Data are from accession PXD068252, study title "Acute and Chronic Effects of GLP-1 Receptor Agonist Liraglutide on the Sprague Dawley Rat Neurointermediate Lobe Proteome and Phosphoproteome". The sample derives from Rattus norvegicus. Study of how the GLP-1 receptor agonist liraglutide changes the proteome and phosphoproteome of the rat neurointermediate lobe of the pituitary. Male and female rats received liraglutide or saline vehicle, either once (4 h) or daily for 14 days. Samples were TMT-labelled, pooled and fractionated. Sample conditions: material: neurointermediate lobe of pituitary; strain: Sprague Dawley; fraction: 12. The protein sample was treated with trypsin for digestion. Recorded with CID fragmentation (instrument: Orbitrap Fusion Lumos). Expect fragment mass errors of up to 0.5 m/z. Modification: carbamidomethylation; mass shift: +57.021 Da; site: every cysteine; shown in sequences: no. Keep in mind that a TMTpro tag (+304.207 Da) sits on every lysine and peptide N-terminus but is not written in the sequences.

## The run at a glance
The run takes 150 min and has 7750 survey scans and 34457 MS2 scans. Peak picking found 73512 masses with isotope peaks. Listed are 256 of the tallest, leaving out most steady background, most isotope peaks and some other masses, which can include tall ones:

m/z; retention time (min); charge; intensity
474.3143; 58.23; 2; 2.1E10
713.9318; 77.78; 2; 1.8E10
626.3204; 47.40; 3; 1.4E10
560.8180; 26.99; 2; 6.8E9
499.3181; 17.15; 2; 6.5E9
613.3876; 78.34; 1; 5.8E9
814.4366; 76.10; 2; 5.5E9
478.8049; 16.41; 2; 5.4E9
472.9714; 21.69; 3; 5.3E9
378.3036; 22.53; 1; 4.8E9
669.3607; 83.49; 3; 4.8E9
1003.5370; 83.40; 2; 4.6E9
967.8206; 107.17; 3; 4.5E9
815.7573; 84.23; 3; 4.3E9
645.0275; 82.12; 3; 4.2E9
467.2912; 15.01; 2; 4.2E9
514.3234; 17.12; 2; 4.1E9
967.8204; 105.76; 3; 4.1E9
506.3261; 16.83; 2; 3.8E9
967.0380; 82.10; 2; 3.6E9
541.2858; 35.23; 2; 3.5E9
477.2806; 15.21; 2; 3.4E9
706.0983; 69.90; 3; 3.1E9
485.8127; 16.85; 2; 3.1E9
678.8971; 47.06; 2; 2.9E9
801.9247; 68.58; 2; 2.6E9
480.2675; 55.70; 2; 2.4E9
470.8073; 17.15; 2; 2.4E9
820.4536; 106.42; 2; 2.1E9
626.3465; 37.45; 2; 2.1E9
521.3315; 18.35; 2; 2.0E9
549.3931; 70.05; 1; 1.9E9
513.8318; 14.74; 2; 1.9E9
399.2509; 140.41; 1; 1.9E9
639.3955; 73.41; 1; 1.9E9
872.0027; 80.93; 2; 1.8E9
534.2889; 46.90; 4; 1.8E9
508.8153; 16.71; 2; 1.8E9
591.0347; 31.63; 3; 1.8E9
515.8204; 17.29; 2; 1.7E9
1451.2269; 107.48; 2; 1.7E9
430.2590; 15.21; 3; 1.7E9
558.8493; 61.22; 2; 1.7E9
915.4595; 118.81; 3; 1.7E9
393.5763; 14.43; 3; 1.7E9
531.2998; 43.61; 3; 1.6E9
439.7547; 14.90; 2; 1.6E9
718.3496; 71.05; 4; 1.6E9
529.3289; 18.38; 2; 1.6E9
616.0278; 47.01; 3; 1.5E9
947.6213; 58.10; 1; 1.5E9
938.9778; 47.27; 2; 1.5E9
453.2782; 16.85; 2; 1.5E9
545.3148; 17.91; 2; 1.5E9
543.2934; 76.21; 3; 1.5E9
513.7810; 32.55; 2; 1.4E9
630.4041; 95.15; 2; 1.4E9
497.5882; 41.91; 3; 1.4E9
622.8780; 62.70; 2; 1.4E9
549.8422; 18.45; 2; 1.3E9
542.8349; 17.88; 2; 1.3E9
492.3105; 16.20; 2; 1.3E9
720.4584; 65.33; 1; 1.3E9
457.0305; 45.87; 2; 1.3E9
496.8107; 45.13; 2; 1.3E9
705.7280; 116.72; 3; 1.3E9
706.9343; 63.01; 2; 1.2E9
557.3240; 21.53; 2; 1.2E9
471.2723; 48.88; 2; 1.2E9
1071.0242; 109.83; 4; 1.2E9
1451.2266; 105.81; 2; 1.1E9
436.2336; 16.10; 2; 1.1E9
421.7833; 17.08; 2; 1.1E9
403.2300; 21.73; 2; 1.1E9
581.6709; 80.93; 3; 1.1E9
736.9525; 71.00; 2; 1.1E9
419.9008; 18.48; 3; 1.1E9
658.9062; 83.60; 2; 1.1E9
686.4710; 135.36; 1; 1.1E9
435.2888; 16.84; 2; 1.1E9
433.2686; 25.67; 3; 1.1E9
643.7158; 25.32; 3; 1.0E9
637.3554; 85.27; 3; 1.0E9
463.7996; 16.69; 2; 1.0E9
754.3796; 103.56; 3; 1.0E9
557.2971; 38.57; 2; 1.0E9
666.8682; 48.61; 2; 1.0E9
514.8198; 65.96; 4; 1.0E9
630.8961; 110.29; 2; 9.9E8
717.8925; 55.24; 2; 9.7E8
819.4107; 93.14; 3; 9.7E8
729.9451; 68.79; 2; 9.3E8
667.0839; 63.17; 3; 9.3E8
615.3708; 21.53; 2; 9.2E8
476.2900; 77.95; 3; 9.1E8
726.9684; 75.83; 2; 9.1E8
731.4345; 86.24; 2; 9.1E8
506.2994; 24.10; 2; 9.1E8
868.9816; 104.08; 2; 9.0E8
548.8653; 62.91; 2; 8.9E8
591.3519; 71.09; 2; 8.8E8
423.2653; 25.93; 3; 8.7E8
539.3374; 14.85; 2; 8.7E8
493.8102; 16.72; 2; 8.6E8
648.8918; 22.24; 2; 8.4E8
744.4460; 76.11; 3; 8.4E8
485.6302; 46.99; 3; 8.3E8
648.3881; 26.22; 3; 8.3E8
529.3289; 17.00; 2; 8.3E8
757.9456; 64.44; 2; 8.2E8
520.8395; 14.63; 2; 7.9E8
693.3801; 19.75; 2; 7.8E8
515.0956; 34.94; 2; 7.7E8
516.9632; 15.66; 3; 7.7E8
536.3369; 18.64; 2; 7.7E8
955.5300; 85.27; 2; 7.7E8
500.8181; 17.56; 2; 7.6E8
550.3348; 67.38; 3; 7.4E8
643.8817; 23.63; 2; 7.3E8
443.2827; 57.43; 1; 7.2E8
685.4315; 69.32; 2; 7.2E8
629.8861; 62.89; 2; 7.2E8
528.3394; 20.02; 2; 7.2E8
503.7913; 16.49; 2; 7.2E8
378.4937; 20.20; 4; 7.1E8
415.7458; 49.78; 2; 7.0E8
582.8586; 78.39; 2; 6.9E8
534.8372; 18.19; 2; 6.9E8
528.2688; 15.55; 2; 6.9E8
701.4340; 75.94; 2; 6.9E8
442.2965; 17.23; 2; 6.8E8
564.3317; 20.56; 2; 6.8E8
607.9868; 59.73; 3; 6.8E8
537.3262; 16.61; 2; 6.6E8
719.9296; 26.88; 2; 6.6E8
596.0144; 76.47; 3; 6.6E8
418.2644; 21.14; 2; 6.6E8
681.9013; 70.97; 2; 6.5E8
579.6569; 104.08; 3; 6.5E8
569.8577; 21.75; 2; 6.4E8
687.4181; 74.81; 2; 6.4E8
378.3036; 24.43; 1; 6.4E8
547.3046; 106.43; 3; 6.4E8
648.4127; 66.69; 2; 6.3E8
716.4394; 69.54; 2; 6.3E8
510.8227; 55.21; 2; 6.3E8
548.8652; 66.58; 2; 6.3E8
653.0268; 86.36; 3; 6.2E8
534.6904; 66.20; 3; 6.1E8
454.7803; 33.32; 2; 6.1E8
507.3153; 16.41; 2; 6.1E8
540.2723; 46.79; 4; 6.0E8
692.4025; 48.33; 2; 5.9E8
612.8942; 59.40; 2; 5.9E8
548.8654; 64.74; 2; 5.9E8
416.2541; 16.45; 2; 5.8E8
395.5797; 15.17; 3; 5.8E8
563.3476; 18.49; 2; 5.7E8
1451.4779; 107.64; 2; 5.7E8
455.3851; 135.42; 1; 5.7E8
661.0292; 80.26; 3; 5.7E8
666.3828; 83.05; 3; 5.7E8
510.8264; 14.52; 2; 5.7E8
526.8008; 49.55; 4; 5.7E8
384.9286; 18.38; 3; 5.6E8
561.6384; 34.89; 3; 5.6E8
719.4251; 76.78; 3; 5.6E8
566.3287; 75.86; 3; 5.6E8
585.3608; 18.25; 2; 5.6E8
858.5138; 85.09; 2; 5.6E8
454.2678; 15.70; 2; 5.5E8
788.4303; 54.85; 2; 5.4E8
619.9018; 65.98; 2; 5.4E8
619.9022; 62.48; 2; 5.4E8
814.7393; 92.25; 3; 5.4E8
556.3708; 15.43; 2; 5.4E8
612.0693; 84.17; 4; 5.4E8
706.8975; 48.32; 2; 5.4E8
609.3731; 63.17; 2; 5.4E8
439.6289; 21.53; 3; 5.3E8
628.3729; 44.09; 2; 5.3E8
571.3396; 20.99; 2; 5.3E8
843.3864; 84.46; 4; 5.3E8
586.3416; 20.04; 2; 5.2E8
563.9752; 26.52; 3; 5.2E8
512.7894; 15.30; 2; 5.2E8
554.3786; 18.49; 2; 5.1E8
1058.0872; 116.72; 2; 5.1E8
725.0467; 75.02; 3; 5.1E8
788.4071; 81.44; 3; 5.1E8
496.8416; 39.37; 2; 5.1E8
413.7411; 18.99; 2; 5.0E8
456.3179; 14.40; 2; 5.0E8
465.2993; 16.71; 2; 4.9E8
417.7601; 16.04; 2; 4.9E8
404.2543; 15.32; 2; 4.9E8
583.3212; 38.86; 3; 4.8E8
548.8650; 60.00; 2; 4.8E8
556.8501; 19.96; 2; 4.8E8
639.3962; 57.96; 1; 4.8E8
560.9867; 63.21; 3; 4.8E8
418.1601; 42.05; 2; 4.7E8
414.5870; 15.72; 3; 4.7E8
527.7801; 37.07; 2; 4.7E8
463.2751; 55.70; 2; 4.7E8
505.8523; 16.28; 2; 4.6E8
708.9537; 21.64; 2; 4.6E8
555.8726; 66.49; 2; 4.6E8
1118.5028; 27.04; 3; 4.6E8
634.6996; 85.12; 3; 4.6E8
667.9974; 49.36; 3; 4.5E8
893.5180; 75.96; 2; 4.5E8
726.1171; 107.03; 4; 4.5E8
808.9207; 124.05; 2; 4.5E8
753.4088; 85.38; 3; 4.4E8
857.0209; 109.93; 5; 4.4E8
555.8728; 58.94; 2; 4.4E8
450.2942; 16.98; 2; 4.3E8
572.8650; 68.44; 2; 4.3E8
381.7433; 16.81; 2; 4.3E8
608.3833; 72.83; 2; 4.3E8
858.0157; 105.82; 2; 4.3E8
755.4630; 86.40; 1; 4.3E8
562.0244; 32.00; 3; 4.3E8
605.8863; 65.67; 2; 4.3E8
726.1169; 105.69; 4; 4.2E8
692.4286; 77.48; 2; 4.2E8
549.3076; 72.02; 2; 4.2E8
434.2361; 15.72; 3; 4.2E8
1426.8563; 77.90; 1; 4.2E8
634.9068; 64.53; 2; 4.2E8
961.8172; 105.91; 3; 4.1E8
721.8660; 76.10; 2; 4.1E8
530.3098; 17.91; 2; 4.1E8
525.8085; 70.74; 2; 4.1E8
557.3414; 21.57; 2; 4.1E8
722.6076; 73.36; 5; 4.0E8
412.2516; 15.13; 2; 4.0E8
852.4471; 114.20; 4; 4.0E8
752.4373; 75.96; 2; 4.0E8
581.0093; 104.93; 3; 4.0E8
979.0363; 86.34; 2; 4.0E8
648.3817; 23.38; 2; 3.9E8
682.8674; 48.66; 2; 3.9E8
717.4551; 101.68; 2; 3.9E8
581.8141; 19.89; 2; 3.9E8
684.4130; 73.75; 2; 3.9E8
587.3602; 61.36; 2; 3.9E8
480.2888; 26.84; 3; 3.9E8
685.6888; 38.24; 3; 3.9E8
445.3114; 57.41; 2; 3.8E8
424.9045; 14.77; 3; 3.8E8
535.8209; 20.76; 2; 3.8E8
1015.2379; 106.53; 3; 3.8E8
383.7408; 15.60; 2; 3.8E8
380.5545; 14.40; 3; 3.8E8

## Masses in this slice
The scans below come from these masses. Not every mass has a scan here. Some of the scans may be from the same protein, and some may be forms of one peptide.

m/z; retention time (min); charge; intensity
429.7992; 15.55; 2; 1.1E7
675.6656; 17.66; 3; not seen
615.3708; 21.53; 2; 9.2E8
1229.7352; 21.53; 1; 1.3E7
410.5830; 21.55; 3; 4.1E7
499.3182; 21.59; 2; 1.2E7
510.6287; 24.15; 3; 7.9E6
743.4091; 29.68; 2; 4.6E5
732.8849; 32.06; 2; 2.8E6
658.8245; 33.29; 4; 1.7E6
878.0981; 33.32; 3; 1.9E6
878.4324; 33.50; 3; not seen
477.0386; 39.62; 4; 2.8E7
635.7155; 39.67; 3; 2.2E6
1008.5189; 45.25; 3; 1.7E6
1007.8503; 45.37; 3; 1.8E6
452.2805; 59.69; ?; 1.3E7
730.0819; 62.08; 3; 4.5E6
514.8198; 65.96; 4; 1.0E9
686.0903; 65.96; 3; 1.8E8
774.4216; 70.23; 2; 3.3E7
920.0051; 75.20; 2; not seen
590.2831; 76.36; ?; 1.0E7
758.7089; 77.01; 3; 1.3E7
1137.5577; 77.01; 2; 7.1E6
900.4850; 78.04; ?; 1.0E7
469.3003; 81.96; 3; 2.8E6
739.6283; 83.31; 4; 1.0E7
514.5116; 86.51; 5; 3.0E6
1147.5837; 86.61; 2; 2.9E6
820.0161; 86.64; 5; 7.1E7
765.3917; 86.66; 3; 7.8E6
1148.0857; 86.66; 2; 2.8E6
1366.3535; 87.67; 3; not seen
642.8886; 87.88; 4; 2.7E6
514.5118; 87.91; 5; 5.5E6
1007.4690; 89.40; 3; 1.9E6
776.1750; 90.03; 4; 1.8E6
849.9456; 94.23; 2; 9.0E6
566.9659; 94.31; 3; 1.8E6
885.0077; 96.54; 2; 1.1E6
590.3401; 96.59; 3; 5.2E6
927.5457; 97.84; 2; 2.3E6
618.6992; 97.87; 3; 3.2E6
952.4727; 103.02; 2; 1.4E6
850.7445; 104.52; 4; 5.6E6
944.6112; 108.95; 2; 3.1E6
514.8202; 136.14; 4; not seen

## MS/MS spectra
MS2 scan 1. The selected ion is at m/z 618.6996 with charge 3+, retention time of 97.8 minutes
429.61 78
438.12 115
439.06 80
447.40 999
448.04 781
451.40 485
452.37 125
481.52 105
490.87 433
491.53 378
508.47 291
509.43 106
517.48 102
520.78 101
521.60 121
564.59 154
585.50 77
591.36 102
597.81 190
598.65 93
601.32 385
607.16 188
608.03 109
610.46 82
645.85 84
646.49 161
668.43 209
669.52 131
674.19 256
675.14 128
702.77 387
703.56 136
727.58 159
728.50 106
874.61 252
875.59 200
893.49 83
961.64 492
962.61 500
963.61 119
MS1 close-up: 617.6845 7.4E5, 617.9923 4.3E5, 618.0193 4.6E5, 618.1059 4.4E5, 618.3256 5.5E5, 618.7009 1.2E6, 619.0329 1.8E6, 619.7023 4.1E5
Marked peaks:
447.40 y5++
961.64 b6
451.40 y1
490.87 y6++
702.77 b10++
508.47 y2
674.19 b9++
874.61 b5
668.43 y3
727.58 b4
564.59 y7++
452.37 y1 iso1
438.12 b5++
509.43 y2 iso1
481.52 b6++
517.48 b2
893.49 y5
429.61 b5-NH3++
Likeliest peptide: VIPLFSPQCGK [very high]

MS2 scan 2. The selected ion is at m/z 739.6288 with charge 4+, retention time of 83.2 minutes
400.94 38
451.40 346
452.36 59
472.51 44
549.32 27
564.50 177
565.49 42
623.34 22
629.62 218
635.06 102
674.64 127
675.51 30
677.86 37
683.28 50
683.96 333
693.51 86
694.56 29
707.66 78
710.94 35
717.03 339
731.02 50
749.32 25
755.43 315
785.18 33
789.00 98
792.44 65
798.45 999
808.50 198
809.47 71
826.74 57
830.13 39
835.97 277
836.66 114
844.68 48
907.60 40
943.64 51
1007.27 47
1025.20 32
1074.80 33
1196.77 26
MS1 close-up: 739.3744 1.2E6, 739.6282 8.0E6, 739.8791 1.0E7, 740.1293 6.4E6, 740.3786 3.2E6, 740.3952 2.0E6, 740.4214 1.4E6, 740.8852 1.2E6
Marked peaks:
798.45 b18+++
451.40 y1
683.96 b15+++
755.43 b17+++
629.62 b14+++
808.50 y4
564.50 y2
635.06 b9++
693.51 y3
809.47 y4 iso1
452.36 y1 iso1
844.68 y11++
1007.27 y14++
472.51 b6++
565.49 y2 iso1
907.60 y5
1074.80 b16++
785.18 b11++
1025.20 b15++
549.32 b2
1196.77 b18++
Likeliest peptide: EN(deam)GVTHPIDYHTTDYVDEIK [high]

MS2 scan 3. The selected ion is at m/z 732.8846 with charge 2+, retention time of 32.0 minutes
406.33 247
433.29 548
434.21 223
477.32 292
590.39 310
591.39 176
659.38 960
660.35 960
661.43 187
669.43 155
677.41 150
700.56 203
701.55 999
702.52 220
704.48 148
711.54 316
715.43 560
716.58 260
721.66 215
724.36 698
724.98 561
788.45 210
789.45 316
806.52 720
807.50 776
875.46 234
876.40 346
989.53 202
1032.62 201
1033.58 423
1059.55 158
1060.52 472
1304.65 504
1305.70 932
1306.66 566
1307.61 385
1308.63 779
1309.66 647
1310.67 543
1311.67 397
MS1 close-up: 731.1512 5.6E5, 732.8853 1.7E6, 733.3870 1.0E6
Marked peaks:
659.38 y6
806.52 b5
433.29 y4
590.39 b3
477.32 b2
406.33 b1
875.46 y8
434.21 y4 iso1
788.45 y7
1032.62 b7
1059.55 y10
677.41 b4
Likeliest peptide: TALSEPEGNSR [very high]

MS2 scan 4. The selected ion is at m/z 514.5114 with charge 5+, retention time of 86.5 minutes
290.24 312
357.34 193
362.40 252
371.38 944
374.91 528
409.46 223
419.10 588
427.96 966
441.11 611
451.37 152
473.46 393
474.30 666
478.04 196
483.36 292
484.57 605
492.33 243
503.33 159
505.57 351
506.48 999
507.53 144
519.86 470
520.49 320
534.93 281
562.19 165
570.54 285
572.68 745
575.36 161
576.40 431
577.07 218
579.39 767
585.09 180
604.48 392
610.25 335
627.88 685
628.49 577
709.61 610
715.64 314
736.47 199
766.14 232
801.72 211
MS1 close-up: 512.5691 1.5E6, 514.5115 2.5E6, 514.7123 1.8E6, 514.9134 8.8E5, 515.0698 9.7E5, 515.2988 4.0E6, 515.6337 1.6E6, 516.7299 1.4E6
Marked peaks:
427.96 b5++
371.38 b4++
572.68 y12+++
627.88 y8++
709.61 y9++
484.57 b6++
419.10 y8+++
519.86 b7++
576.40 a3 or b8++
473.46 y9+++
604.48 b3
610.25 y13+++
715.64 b10++
570.54 y7++
534.93 y11+++
766.14 y10++
409.46 y4++
801.72 y11++
478.04 y5++
503.33 b2
Likeliest peptide: VVTHLLALYN(deam)QGHIKPR [high]

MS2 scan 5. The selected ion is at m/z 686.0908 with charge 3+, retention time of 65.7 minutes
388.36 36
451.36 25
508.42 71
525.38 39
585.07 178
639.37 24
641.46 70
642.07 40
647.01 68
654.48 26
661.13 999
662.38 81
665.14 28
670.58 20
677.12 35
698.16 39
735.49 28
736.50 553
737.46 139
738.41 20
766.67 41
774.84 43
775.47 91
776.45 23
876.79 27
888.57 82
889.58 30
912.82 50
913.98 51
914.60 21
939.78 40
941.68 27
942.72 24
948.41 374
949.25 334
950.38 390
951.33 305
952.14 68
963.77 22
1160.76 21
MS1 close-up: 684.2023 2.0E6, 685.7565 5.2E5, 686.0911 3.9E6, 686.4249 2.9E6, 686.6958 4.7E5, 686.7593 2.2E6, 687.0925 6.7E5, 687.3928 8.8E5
Marked peaks:
661.13 b6++
736.50 y4
585.07 y5++
737.46 y4 iso1
775.47 b4
888.57 b5
662.38 b3
508.42 y2
641.46 y6++
698.16 y7++
525.38 b2
388.36 b4++
889.58 b5 iso1
451.36 y1
639.37 y3
776.45 b4 iso1
Likeliest peptide: GYHLLKPMGK [very high]

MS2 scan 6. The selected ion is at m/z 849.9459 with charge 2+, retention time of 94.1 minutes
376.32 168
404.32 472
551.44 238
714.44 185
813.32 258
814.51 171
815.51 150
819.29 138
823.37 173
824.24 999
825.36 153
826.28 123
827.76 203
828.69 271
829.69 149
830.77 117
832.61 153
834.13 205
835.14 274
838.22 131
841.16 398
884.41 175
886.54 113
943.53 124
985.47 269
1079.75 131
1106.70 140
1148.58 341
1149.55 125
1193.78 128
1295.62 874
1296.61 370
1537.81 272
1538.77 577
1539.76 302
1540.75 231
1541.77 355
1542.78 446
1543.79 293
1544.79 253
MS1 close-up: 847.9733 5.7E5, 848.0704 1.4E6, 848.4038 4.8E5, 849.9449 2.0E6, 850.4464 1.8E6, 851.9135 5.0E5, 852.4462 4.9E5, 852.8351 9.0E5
Marked peaks:
1295.62 y11
404.32 b1
841.16 parent-H2O++
1296.61 y11 iso1
1148.58 y10
985.47 y9
813.32 y7
551.44 b2
714.44 b3
884.41 y8
814.51 y7 iso1
376.32 a1
815.51 b4
1106.70 b7
1193.78 b8
1149.55 y10 iso1
943.53 b6
886.54 b5
Likeliest peptide: VFYTAGYSSPFR [very high]

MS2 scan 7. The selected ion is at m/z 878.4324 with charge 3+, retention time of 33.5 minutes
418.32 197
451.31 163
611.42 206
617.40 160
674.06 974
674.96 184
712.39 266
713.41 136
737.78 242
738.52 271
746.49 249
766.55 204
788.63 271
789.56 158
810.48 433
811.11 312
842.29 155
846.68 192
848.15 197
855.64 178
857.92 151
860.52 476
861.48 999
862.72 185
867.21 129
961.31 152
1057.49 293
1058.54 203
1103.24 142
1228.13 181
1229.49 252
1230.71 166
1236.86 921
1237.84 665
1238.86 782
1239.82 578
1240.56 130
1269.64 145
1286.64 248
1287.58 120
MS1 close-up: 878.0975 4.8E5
Marked peaks:
674.06 b6++
1057.49 y6
788.63 b8++
712.39 y3
1286.64 y8
737.78 b7++
611.42 y2
1058.54 y6 iso1
451.31 y1
961.31 b11++
1269.64 y8-NH3
713.41 y3 iso1
1287.58 y8 iso1
Likeliest peptide: KCSCSDQTGQCTCK selected as M+1 [moderate]

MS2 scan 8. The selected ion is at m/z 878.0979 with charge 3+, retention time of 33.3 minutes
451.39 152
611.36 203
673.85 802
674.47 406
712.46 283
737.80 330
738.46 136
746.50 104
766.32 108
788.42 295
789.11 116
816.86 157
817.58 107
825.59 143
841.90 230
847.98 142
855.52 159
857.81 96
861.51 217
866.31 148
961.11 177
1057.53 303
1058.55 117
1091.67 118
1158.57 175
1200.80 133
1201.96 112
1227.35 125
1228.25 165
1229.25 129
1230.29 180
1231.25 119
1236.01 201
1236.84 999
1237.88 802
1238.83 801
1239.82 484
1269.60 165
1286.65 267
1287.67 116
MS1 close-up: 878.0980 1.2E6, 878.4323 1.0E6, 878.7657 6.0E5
Marked peaks:
673.85 b6++
737.80 b7++
1057.53 y6
788.42 b8++
712.46 y3
1286.65 y8
611.36 y2
961.11 b11++
1158.57 y7
1269.60 y8-NH3
855.52 y4-NH3
816.86 b9++
451.39 y1
1091.67 b13++
1058.55 y6 iso1
1287.67 y8 iso1
Likeliest peptide: KCSCSDQTGQCTCK [very high]

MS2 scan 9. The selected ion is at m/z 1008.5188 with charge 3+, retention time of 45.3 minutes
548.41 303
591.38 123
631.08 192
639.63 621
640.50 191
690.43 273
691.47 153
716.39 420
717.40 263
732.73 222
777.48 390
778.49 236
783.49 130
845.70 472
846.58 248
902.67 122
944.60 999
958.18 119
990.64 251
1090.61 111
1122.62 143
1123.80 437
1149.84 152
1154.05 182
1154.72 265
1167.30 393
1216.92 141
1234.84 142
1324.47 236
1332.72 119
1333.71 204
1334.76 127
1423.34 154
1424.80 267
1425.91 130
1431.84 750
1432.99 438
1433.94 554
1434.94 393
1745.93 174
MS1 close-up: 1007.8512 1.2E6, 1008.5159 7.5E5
Marked peaks:
944.60 b7-NH3
639.63 y9++
845.70 y13++
1123.80 y18++
716.39 y7
1167.30 y19++
777.48 b5
690.43 b4
1424.80 b22++
778.49 b5 iso1
1324.47 y22++
732.73 y11++
1333.71 b10
1154.05 b16++
1745.93 b14
691.47 b4 iso1
1216.92 y20++
1334.76 b10 iso1
591.38 b3
958.18 y15-H2O++
1090.61 b8
Likeliest peptide: ASQVSPSEQN(deam)PEADEKPSGQATR selected as M+1 [low] / ASQVSPSEQ(deam)NPEADEKPSGQATR selected as M+1 [very low] / ASQVSPSEQNPEADEKPSGQATR selected as M+2 [very low]

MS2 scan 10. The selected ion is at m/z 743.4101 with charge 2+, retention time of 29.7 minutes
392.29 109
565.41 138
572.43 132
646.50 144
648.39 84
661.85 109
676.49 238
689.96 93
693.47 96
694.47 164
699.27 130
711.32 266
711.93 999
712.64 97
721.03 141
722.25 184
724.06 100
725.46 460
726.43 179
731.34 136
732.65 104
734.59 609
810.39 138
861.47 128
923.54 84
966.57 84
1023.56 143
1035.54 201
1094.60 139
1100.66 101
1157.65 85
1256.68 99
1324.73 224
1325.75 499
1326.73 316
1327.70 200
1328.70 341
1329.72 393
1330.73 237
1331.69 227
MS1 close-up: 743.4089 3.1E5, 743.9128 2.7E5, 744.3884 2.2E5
Marked peaks:
734.59 parent-H2O++
676.49 b5
1023.56 y13
1094.60 y14
810.39 y10
861.47 b8
392.29 b1
1100.66 b11
1157.65 b12
648.39 a5
966.57 y12
Likeliest peptide: SAGGVAGGPAAGPGR [very high]

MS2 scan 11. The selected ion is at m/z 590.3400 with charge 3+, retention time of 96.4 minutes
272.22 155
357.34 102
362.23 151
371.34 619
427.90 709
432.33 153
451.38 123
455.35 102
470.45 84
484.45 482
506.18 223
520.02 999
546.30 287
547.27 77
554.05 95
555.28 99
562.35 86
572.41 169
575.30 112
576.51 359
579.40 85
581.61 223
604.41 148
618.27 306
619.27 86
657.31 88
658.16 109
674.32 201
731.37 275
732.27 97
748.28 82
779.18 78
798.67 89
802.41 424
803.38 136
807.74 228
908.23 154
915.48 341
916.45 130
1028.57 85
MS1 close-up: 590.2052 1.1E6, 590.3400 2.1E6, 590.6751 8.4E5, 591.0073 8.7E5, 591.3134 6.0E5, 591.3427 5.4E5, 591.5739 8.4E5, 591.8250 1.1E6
Against scan 4, this peptide measures about 799.52 Da lighter. Shared peaks include that scan's b3, b4++, b5++, b6++ and b7++.
Marked peaks:
520.02 b7++
427.90 b5++
371.34 b4++
484.45 b6++
802.41 y7
576.51 b8++ or a3
915.48 y8
618.27 y5
731.37 y6
807.74 b12++
674.32 y12-H2O++
604.41 b3
803.38 y7 iso1
916.45 y8 iso1
658.16 b9++
455.35 y4
732.27 y6 iso1
798.67 b12-H2O++
619.27 y5 iso1
1028.57 y9
779.18 b11++
Likeliest peptide: VVTHLLALYNQGH [very high]

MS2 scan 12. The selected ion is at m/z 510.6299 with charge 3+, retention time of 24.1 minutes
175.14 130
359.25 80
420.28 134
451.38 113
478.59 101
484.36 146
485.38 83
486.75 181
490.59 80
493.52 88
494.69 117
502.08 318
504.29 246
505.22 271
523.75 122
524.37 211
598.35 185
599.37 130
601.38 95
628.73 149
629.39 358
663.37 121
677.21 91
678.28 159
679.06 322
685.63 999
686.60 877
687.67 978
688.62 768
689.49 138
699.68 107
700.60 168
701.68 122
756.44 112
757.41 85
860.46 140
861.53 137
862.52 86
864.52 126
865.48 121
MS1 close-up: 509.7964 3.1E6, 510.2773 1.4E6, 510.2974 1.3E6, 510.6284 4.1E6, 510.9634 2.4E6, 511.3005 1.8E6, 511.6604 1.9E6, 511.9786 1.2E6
Marked peaks:
486.75 y9++
678.28 b10++
628.73 b9++
484.36 y4
175.14 y1
523.75 b7++
756.44 y7 or b4-H2O
Likeliest peptide: RPSEGSQPLVR [high]

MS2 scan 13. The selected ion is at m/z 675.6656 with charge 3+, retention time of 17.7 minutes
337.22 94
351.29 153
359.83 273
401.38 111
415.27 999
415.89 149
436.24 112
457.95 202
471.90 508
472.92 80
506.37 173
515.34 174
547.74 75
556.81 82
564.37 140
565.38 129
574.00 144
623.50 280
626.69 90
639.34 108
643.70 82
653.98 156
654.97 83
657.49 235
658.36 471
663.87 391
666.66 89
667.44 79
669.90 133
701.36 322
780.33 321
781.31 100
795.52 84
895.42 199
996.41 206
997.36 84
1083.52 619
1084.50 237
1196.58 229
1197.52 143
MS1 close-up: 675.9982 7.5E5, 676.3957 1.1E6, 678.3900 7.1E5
Marked peaks:
415.27 b5++
1083.52 y10
471.90 b6++
701.36 b4
780.33 y7
623.50 b9++
1084.50 y10 iso1
1196.58 y11
996.41 y9
895.42 y8
515.34 b7++
653.98 y12-H2O++
351.29 b4++
1197.52 y11 iso1
564.37 b3
669.90 parent-H2O+++
436.24 y4
781.31 y7 iso1
795.52 b12++
997.36 y9 iso1
556.81 b8-H2O++
Likeliest peptide: TGTHQISTDSQESSSR [very high]

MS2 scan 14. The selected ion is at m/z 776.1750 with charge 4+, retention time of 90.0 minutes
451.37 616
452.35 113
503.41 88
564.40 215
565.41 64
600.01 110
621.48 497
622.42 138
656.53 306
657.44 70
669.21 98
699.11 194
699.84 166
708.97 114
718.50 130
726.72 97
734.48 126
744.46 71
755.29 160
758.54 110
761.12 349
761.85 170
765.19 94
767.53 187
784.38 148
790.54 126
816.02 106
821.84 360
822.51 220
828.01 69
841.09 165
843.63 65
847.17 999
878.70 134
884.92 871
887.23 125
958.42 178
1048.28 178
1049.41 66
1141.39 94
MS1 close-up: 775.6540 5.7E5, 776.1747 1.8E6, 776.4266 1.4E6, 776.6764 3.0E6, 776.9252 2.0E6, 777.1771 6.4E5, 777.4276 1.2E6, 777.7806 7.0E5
Marked peaks:
451.37 y1
621.48 y3
656.53 b11-H2O++
564.40 y2
767.53 y17+++
1048.28 b15++
841.09 y19+++
784.38 b5-H2O
622.42 y3 iso1
734.48 y4
887.23 y11++
708.97 b12++
452.35 y1 iso1
1141.39 b17++
843.63 y10++
565.41 y2 iso1
Likeliest peptide: GYGYGQGAGTLSMDKGESLGIK [high]

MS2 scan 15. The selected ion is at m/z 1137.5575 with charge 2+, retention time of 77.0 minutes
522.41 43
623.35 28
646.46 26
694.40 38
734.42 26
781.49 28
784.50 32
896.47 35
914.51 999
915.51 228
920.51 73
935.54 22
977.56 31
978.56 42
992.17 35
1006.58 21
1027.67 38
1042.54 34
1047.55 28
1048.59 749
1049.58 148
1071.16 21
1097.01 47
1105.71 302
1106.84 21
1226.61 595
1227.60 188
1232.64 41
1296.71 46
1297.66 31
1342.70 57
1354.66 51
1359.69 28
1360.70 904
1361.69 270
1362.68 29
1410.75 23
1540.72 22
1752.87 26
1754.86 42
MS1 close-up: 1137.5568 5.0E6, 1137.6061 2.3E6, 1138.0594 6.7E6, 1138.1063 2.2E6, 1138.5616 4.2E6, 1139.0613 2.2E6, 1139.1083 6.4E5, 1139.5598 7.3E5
Marked peaks:
914.51 y9
1360.70 b12
1048.59 b9
1226.61 y12
1361.69 b12 iso1
915.51 y9 iso1
1227.60 y12 iso1
1049.58 b9 iso1
920.51 b7
1342.70 b12-H2O
1354.66 y14
1754.86 b16
1232.64 b11
896.47 y9-H2O
1042.54 y10
977.56 b8
1752.87 y19-NH3
734.42 b5
1540.72 y16
Likeliest peptide: AETGAGEGAPSQPPTVEVASD [high]

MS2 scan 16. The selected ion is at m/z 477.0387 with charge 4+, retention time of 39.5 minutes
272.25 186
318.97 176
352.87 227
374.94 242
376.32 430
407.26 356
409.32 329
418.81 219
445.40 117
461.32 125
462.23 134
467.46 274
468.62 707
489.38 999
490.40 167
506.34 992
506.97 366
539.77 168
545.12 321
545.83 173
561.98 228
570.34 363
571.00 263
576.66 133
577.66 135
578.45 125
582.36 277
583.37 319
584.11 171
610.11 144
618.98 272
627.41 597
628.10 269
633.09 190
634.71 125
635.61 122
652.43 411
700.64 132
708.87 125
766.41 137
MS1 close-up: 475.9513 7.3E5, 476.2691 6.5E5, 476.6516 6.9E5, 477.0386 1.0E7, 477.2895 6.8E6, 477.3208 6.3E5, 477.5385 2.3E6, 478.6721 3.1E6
Relative to scan 4, the neutral mass is about 663.39 Da lighter. The peaks in common include that scan's y4++, y7++, y8++ and y8+++.
Marked peaks:
489.38 b2
506.34 y6++
627.41 y8++
376.32 b1
652.43 b3
570.34 y7++
409.32 y4++
545.12 b7++
352.87 y3++
418.81 y8+++
272.25 y2
490.40 b2 iso1
766.41 b4
708.87 y9++
461.32 a2
Likeliest peptide: ALYNQGHIKPR [very high]

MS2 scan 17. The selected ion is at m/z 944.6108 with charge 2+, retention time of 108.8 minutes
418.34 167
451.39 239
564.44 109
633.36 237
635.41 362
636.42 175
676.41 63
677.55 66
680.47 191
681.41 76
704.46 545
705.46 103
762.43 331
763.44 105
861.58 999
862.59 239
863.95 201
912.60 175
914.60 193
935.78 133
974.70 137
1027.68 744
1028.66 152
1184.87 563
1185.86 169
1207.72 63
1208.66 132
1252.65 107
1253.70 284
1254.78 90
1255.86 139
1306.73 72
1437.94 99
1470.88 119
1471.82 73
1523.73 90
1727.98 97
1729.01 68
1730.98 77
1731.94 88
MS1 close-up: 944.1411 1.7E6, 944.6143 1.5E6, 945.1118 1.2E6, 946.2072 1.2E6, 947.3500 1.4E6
Marked peaks:
861.58 y5
1027.68 b7
1184.87 y8
704.46 b4
451.39 y1
862.59 y5 iso1
633.36 b3
914.60 b6
1185.86 y8 iso1
418.34 b1
1028.66 b7 iso1
1255.86 y9
974.70 y6
935.78 parent-H2O++
1470.88 y11
564.44 y2
705.46 b4 iso1
1437.94 b11
1471.82 y11 iso1
1306.73 b10-H2O
677.55 y3
676.41 a4
Likeliest peptide: LSQAPLLPSLLK [very high]

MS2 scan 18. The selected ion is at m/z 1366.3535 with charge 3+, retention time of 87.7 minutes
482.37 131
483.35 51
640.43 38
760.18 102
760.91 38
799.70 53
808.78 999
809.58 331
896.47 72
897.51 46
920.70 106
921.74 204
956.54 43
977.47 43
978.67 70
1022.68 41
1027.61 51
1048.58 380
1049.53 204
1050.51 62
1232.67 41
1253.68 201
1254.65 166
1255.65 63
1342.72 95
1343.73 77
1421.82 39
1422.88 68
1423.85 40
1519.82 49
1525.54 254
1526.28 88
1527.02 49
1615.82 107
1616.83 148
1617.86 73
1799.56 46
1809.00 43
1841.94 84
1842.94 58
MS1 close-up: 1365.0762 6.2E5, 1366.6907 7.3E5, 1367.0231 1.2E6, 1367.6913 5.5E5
Marked peaks:
808.78 y17++
1048.58 b9
1525.54 y31++
1049.53 b9 iso1
921.74 y19++
1253.68 y13
1254.65 y13 iso1
482.37 y4
1615.82 y17
920.70 b7
760.18 y16++
1342.72 b12-H2O
1841.94 y19
1422.88 b27++
1842.94 y19 iso1
1027.61 y11
483.35 y4 iso1
1527.02 b29-H2O++
1799.56 b36-H2O++
977.47 b8
956.54 y10
1022.68 y21++
1232.67 b11
1421.82 y15
640.43 y6
Likeliest peptide: AETGAGEGAPSQPPTVEVASDPQ(deam)PPPAPEASASASAPPLR [very low] / AETGAGEGAPSQPPTVEVASDPQPPPAPEASASASAPPLR selected as M+1 [very low]

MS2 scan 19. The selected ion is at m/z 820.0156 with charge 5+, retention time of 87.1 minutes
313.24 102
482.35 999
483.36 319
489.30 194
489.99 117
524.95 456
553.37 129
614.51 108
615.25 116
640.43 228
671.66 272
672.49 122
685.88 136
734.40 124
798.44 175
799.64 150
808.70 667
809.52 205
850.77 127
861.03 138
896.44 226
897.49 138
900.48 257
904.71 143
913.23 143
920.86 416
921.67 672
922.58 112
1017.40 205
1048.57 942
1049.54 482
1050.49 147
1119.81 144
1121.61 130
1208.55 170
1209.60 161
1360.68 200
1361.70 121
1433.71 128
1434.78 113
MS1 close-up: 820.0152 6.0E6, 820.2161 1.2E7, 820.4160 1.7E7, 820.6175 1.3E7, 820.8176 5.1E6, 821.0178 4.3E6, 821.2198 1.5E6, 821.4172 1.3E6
Compared with scan 15, the neutral mass is about 1821.94 Da heavier. Shared peaks include scan 15's b5, b9 and b12.
Marked peaks:
482.35 y4
1048.57 b9
808.70 y17++
1049.54 b9 iso1
524.95 b9++
920.86 y19++
483.36 y4 iso1
640.43 y6
1360.68 b12
489.30 b8++
798.44 y8
1119.81 b21-H2O++
553.37 y5
734.40 b5
1361.70 b12 iso1
Likeliest peptide: AETGAGEGAPSQPPTVEVASDPQPPPAPEASASASAPPLR [low]

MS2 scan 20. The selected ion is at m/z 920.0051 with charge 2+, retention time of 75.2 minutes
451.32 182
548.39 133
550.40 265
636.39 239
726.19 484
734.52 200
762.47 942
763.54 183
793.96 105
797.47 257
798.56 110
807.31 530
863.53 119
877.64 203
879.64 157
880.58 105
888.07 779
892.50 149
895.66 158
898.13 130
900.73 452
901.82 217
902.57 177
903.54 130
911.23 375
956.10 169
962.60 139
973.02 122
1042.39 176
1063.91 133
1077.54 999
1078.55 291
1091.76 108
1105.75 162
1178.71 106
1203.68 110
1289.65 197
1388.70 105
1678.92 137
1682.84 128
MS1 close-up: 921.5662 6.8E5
Marked peaks:
1077.54 b7
762.47 y4
911.23 parent-H2O++
1078.55 b7 iso1
550.40 y2
636.39 b3
877.64 y5
1289.65 b9
763.54 y4 iso1
451.32 y1
962.60 b6
863.53 b5
1203.68 y8
1388.70 b10
Likeliest peptide: ESDLNVDPDVK [very high]

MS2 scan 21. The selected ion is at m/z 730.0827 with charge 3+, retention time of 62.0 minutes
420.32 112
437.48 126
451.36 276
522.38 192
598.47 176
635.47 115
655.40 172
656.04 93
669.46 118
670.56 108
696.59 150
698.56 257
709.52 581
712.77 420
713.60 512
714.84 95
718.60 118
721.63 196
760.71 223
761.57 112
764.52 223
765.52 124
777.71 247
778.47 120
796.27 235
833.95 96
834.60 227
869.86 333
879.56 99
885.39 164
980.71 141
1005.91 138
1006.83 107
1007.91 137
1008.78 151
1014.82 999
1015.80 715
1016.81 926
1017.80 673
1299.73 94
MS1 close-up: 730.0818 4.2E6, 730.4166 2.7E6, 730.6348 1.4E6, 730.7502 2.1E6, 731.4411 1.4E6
Marked peaks:
712.77 b7++
869.86 b10++
451.36 y1
777.71 b8++
764.52 y4
522.38 y2
655.40 b6++
885.39 y10++
1008.78 y6
765.52 y4 iso1
635.47 y3
420.32 b1
879.56 y5
833.95 b9++
Likeliest peptide: DEQKAEDELAK [very high]

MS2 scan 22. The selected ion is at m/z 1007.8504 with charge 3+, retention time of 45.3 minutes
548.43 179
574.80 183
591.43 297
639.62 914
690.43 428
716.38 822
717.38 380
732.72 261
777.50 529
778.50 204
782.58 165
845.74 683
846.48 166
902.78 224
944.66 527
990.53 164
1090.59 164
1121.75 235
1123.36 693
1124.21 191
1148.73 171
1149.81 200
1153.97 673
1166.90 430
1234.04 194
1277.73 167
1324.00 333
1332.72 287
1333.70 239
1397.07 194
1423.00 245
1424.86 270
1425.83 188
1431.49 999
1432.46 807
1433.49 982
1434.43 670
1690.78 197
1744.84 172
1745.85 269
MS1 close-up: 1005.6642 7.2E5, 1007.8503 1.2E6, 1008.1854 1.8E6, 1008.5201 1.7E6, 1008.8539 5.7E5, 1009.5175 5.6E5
Marked peaks:
639.62 y9++
716.38 y7
1123.36 y18++
845.74 y13++
1153.97 b16++
777.50 b5
1166.90 y19++
690.43 b4
717.38 y7 iso1
1324.00 y22++
591.43 b3
1332.72 b10
732.72 y11++
1333.70 b10 iso1
902.78 y14++
778.50 b5 iso1
574.80 y8++
1744.84 b14
1148.73 y8
1277.73 y9
846.48 a6
1090.59 b8
Likeliest peptide: ASQVSPSEQNPEADEKPSGQATR [very high]

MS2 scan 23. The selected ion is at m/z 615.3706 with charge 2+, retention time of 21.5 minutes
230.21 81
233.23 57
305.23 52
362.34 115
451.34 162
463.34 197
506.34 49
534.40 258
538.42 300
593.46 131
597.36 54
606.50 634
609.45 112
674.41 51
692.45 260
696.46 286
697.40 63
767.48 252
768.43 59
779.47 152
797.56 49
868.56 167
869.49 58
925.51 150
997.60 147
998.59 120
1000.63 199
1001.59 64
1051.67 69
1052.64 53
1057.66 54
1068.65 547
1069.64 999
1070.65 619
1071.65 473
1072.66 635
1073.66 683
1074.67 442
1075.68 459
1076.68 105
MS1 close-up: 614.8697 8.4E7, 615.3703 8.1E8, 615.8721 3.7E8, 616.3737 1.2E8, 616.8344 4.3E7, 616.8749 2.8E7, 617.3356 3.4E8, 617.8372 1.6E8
Marked peaks:
606.50 parent-H2O++
538.42 y2
696.46 y4
692.45 b5
534.40 b3
767.48 y5
463.34 b2
868.56 y6
451.34 y1
779.47 b6
362.34 b1
609.45 y3
697.40 y4 iso1
768.43 y5 iso1
869.49 y6 iso1
674.41 b5-H2O
506.34 a3
Likeliest peptide: GTASASK [very high]

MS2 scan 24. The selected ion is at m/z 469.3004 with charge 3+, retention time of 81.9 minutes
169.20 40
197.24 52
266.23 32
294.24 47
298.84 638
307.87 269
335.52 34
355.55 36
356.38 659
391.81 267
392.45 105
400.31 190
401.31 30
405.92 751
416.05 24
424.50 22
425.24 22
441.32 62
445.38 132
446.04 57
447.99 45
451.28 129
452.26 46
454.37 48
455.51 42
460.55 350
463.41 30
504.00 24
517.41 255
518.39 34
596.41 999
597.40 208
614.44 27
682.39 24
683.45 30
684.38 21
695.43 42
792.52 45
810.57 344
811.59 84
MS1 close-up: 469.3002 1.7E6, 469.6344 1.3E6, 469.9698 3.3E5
Marked peaks:
596.41 y5
405.92 b5++
356.38 b4++
298.84 y5++
810.57 b5
307.87 b3++
517.41 b2
597.40 y5 iso1
400.31 y3
445.38 y8++ or b6-H2O++
811.59 b5 iso1
454.37 b6++
792.52 y7
695.43 y6
518.39 b2 iso1
401.31 y3 iso1
614.44 b3
504.00 b7++
Likeliest peptide: VLPPVPVPQR [very high]

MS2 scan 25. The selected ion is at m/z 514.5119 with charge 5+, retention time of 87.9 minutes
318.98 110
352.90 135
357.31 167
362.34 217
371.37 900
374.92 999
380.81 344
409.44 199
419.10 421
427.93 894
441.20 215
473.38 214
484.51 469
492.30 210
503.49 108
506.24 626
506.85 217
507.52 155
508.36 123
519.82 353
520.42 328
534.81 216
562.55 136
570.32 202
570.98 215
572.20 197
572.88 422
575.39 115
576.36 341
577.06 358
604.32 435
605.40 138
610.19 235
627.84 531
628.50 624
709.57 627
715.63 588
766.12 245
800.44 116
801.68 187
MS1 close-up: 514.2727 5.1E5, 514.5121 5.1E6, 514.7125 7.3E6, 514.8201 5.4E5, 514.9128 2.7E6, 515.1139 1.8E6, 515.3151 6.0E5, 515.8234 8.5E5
The same precursor as scan 4. Recurring here: that scan's y8++, y8+++, y9++, y9+++, y10++, y11++, y11+++ and y13+++.
Marked peaks:
371.37 b4++
427.93 b5++
709.57 y9++
715.63 b10++
627.84 y8++
484.51 b6++
604.32 b3
419.10 y8+++
519.82 b7++
576.36 a3 or b8++
766.12 y10++
610.19 y13+++
534.81 y11+++
473.38 y9+++
570.32 y7++
409.44 y4++
801.68 y11++
605.40 b3 iso1
352.90 y3++
800.44 y4-NH3
503.49 b2
Likeliest peptide: VVTHLLALYN(deam)QGHIKPR [very high]

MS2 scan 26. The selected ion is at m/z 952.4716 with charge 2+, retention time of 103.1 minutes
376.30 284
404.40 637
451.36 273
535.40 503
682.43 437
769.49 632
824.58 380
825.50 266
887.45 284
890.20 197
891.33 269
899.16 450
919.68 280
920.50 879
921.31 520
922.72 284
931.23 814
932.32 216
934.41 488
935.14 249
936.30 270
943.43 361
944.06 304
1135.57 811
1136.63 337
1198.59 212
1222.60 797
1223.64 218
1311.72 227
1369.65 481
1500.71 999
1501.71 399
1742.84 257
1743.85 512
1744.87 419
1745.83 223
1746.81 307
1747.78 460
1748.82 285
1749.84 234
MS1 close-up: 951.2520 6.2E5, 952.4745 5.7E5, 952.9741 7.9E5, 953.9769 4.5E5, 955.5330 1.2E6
Marked peaks:
1500.71 y12
1135.57 y9
1222.60 y10
404.40 b1
769.49 b4
535.40 b2
1369.65 y11
682.43 b3
1501.71 y12 iso1
943.43 parent-H2O++
1136.63 y9 iso1
376.30 a1
891.33 y7
1311.72 b9
1223.64 y10 iso1
1198.59 b8
Likeliest peptide: VMFSPFGQIEECR [very high]

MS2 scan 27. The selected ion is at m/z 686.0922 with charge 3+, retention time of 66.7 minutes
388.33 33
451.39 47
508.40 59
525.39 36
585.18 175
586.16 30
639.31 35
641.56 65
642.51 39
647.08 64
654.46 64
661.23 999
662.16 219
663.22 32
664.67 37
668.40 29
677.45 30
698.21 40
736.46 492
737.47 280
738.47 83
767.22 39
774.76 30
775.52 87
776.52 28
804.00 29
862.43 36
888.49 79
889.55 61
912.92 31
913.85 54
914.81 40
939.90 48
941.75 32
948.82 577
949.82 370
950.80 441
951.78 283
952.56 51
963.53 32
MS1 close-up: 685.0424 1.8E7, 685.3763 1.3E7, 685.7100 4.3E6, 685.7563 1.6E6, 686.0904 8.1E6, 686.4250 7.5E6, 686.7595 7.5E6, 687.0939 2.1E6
Same precursor as scan 5. The peaks in common include scan 5's b5, b6++, y1, y2, y4, y5++, y6++ and y7++.
Marked peaks:
661.23 b6++
736.46 y4
737.47 y4 iso1
585.18 y5++
775.52 b4
888.49 b5
641.56 y6++
508.40 y2
451.39 y1
698.21 y7++
525.39 b2
776.52 b4 iso1
Likeliest peptide: GYHLLKPMGK [very high]

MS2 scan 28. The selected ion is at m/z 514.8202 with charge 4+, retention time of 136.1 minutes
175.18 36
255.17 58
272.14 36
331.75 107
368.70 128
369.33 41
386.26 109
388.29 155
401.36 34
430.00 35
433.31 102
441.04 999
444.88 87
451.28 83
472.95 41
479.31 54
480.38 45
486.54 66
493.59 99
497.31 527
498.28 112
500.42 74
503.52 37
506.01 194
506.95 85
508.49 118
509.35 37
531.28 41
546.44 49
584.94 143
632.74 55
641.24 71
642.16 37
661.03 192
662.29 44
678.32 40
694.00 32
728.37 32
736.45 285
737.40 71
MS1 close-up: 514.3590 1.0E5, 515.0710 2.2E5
The same neutral mass as scan 5, in a different charge state, but 70 min later. Shared peaks include scan 5's b3, b4++, b6++, y1, y2, y4 and y5++.
Marked peaks:
441.04 b6+++
497.31 a2
736.45 y4
661.03 b6++
388.29 b4++
584.94 y5++
368.70 y4++
508.49 y2
331.75 b3++
433.31 y1-H2O
444.88 b5++
451.28 y1
737.40 y4 iso1
662.29 b3
509.35 y2 iso1
Likeliest peptide: GYHLLKPMGK [very high]

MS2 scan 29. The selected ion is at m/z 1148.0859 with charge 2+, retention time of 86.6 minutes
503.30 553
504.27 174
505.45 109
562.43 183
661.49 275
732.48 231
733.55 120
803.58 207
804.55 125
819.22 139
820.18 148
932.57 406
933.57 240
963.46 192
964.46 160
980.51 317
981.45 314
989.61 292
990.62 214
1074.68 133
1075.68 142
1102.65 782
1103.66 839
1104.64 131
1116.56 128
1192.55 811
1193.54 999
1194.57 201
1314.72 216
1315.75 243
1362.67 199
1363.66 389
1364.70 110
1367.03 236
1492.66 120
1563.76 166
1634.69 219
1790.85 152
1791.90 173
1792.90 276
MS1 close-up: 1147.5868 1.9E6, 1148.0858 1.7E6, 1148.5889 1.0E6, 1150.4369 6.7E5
Marked peaks:
1192.55 y11
1102.65 b9
503.30 y5
932.57 b7
980.51 y9
989.61 b8
661.49 b4
933.57 b7 iso1
732.48 b5
1314.72 b11
990.62 b8 iso1
803.58 b6
1362.67 y13
963.46 y9-NH3
562.43 b3
504.27 y5 iso1
1074.68 a9
804.55 b6 iso1
733.55 b5 iso1
Likeliest peptide: SLGVAAEGIPDQYADGEAAR selected as M+1 [moderate] / SLGVAAEGIPDQ(deam)YADGEAAR [very low]

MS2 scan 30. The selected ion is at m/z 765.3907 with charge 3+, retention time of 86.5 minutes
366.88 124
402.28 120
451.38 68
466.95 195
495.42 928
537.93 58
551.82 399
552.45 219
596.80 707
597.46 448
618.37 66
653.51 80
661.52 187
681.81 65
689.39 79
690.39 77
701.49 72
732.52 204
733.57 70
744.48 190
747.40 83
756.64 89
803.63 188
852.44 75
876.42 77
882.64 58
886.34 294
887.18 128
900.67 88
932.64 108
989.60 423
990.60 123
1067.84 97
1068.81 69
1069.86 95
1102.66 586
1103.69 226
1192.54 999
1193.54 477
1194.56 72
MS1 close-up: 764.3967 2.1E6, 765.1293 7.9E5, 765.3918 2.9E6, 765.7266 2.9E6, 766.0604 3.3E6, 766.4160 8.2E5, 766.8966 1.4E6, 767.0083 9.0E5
Marked peaks:
1192.54 y11
495.42 b8++
596.80 y11++
1102.66 b9
1193.54 y11 iso1
989.60 b8 or b17++
1103.69 b9 iso1
732.52 b5
466.95 b7++
803.63 b6 or b13++
661.52 b4
366.88 b5++
402.28 b6++
932.64 b7
653.51 y12++
689.39 y7
852.44 y8
733.57 b5 iso1
618.37 y6
681.81 y13++
Likeliest peptide: SLGVAAEGIPDQYADGEAAR [high]

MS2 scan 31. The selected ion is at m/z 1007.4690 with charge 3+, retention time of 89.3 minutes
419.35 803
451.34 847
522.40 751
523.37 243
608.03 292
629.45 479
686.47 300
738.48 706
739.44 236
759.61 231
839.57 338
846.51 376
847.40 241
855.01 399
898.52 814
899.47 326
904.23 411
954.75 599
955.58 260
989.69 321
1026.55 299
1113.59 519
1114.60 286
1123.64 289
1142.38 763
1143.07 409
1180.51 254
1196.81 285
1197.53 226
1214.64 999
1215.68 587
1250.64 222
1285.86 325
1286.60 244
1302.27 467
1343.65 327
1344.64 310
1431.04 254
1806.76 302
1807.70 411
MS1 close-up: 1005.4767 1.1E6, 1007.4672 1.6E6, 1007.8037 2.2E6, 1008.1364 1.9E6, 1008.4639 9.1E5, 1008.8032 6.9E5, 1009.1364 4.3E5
Marked peaks:
1214.64 y8
451.34 y1
898.52 y5
419.35 b1
1142.38 b17++
522.40 y2
738.48 y4
954.75 b14++
1215.68 y8 iso1
1113.59 y7
629.45 b3
1807.70 b13 iso1
904.23 b13++
846.51 b5
839.57 y12++
1343.65 b9
899.47 y5 iso1
1285.86 b20++
1344.64 b9 iso1
1806.76 b13
686.47 b4
1026.55 y6
608.03 y8++
1114.60 y7 iso1
1196.81 y18++
1180.51 b8
523.37 y2 iso1
847.40 b5 iso1
739.44 y4 iso1
759.61 y11++
1197.53 y8-NH3
Likeliest peptide: NPLGCSSCYCFGVTSQCSEAK [very high]

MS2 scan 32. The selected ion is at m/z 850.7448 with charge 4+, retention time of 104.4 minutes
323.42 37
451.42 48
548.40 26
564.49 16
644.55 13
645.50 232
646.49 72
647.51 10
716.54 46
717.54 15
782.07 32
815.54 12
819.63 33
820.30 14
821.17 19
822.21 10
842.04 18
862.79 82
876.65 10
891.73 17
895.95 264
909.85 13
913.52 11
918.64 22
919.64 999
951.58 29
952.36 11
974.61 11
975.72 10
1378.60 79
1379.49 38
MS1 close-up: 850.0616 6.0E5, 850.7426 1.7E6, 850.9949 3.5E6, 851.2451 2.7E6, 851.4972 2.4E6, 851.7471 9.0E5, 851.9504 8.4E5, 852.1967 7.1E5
Marked peaks:
919.64 b19+++
895.95 b18+++
645.50 y3
862.79 b17+++
1378.60 b19++
646.49 y3 iso1
451.42 y1
716.54 y4
323.42 y3++
819.63 b16+++
782.07 b15+++
548.40 y2
717.54 y4 iso1
974.61 b6
Likeliest peptide: AAVLWEPHKPFTIEDIEVAPPK [high]

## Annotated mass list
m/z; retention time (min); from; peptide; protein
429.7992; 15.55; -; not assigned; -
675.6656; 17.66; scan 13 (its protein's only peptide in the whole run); TGTHQISTDSQESSSR; Akap10 (rests on one peptide)
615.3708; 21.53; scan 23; GTASASK; Vat1
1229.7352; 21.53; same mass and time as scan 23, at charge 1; GTASASK; Vat1
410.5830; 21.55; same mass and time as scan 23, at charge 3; GTASASK; Vat1
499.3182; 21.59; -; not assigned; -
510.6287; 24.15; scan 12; RPSEGSQPLVR; Camsap1
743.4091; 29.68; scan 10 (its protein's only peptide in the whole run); SAGGVAGGPAAGPGR; Slc25a28 (rests on one peptide)
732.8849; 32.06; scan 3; TALSEPEGNSR; Ttc3
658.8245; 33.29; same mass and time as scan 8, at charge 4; KCSCSDQTGQCTCK; Lama2
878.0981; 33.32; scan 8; KCSCSDQTGQCTCK; Lama2
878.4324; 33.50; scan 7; KCSCSDQTGQCTCK selected as M+1 (uncertain); Lama2, if the peptide is right
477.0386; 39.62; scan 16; ALYNQGHIKPR; Vat1
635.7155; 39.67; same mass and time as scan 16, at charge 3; ALYNQGHIKPR; Vat1
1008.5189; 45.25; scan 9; ASQVSPSEQN(deam)PEADEKPSGQATR selected as M+1 (uncertain); Ttc3
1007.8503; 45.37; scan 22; ASQVSPSEQNPEADEKPSGQATR; Ttc3
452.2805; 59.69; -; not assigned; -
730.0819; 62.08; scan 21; DEQKAEDELAK; Camsap1
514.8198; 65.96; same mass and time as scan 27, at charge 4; GYHLLKPMGK; Vat1
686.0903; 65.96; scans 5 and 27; GYHLLKPMGK; Vat1
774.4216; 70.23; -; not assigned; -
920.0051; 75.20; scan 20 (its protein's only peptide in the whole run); ESDLNVDPDVK; Bod1l1 (rests on one peptide)
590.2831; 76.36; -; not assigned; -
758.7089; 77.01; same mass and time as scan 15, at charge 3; AETGAGEGAPSQPPTVEVASD; Vat1
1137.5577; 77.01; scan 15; AETGAGEGAPSQPPTVEVASD; Vat1
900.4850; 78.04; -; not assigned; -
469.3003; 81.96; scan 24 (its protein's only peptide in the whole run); VLPPVPVPQR; Man1a2 (rests on one peptide)
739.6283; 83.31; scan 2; EN(deam)GVTHPIDYHTTDYVDEIK; Vat1
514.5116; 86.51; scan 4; VVTHLLALYN(deam)QGHIKPR; Vat1
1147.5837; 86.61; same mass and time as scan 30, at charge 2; SLGVAAEGIPDQYADGEAAR; Gnmt
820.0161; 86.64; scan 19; AETGAGEGAPSQPPTVEVASDPQPPPAPEASASASAPPLR (uncertain); Vat1, if the peptide is right
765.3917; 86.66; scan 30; SLGVAAEGIPDQYADGEAAR; Gnmt
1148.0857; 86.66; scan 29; SLGVAAEGIPDQYADGEAAR selected as M+1 (uncertain); Gnmt
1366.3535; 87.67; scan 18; AETGAGEGAPSQPPTVEVASDPQ(deam)PPPAPEASASASAPPLR (only a guess); Vat1, if the peptide is right
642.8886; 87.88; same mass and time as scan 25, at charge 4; VVTHLLALYN(deam)QGHIKPR; Vat1
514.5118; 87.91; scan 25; VVTHLLALYN(deam)QGHIKPR; Vat1
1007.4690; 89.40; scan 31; NPLGCSSCYCFGVTSQCSEAK; Lama2
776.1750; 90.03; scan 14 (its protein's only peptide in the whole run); GYGYGQGAGTLSMDKGESLGIK; Csrp1 (rests on one peptide)
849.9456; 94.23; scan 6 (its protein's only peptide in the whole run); VFYTAGYSSPFR; Hebp2 (rests on one peptide)
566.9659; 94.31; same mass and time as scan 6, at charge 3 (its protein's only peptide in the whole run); VFYTAGYSSPFR; Hebp2 (rests on one peptide)
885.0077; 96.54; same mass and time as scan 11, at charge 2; VVTHLLALYNQGH; Vat1
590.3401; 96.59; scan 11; VVTHLLALYNQGH; Vat1
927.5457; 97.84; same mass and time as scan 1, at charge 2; VIPLFSPQCGK; Adh1
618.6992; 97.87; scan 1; VIPLFSPQCGK; Adh1
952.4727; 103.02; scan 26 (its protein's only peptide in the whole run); VMFSPFGQIEECR; Celf2 (rests on one peptide)
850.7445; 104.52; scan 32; AAVLWEPHKPFTIEDIEVAPPK; Adh1
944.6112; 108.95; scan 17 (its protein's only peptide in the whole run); LSQAPLLPSLLK; Tsc1 (rests on one peptide)
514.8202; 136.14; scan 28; GYHLLKPMGK; Vat1

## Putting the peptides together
- Scans 1 and 32: 2 peptides of Alcohol dehydrogenase 1 (Adh1, P06757). These scans cover residues 12-33 and 90-100 of its 376 residues.
- Scans 2, 4, 5, 11, 15, 16, 23, 25, 27 and 28: 7 peptides of Synaptic vesicle membrane protein VAT-1 homolog (Vat1, Q3MIE4). These scans cover residues 21-41, 230-236, 242-261, 283-292 and 352-368 of its 404 residues. Scans 18 and 19 may belong here too.
- Scans 3, 9 and 22: 2 peptides of E3 ubiquitin-protein ligase TTC3 (Ttc3, D3ZSP7). These scans cover residues 1431-1441 and 1811-1833 of its 2000 residues.
- Scans 8 and 31: 2 peptides of Laminin subunit alpha 2 (Lama2, A0A8I5ZPP7). These scans cover residues 1211-1224 and 1246-1266 of its 3203 residues. Scan 7 may belong here too.
- Scans 12 and 21: 2 peptides of Calmodulin-regulated spectrin-associated protein 1 (Camsap1, D3Z8E6). These scans cover residues 645-655 and 1277-1287 of its 1604 residues.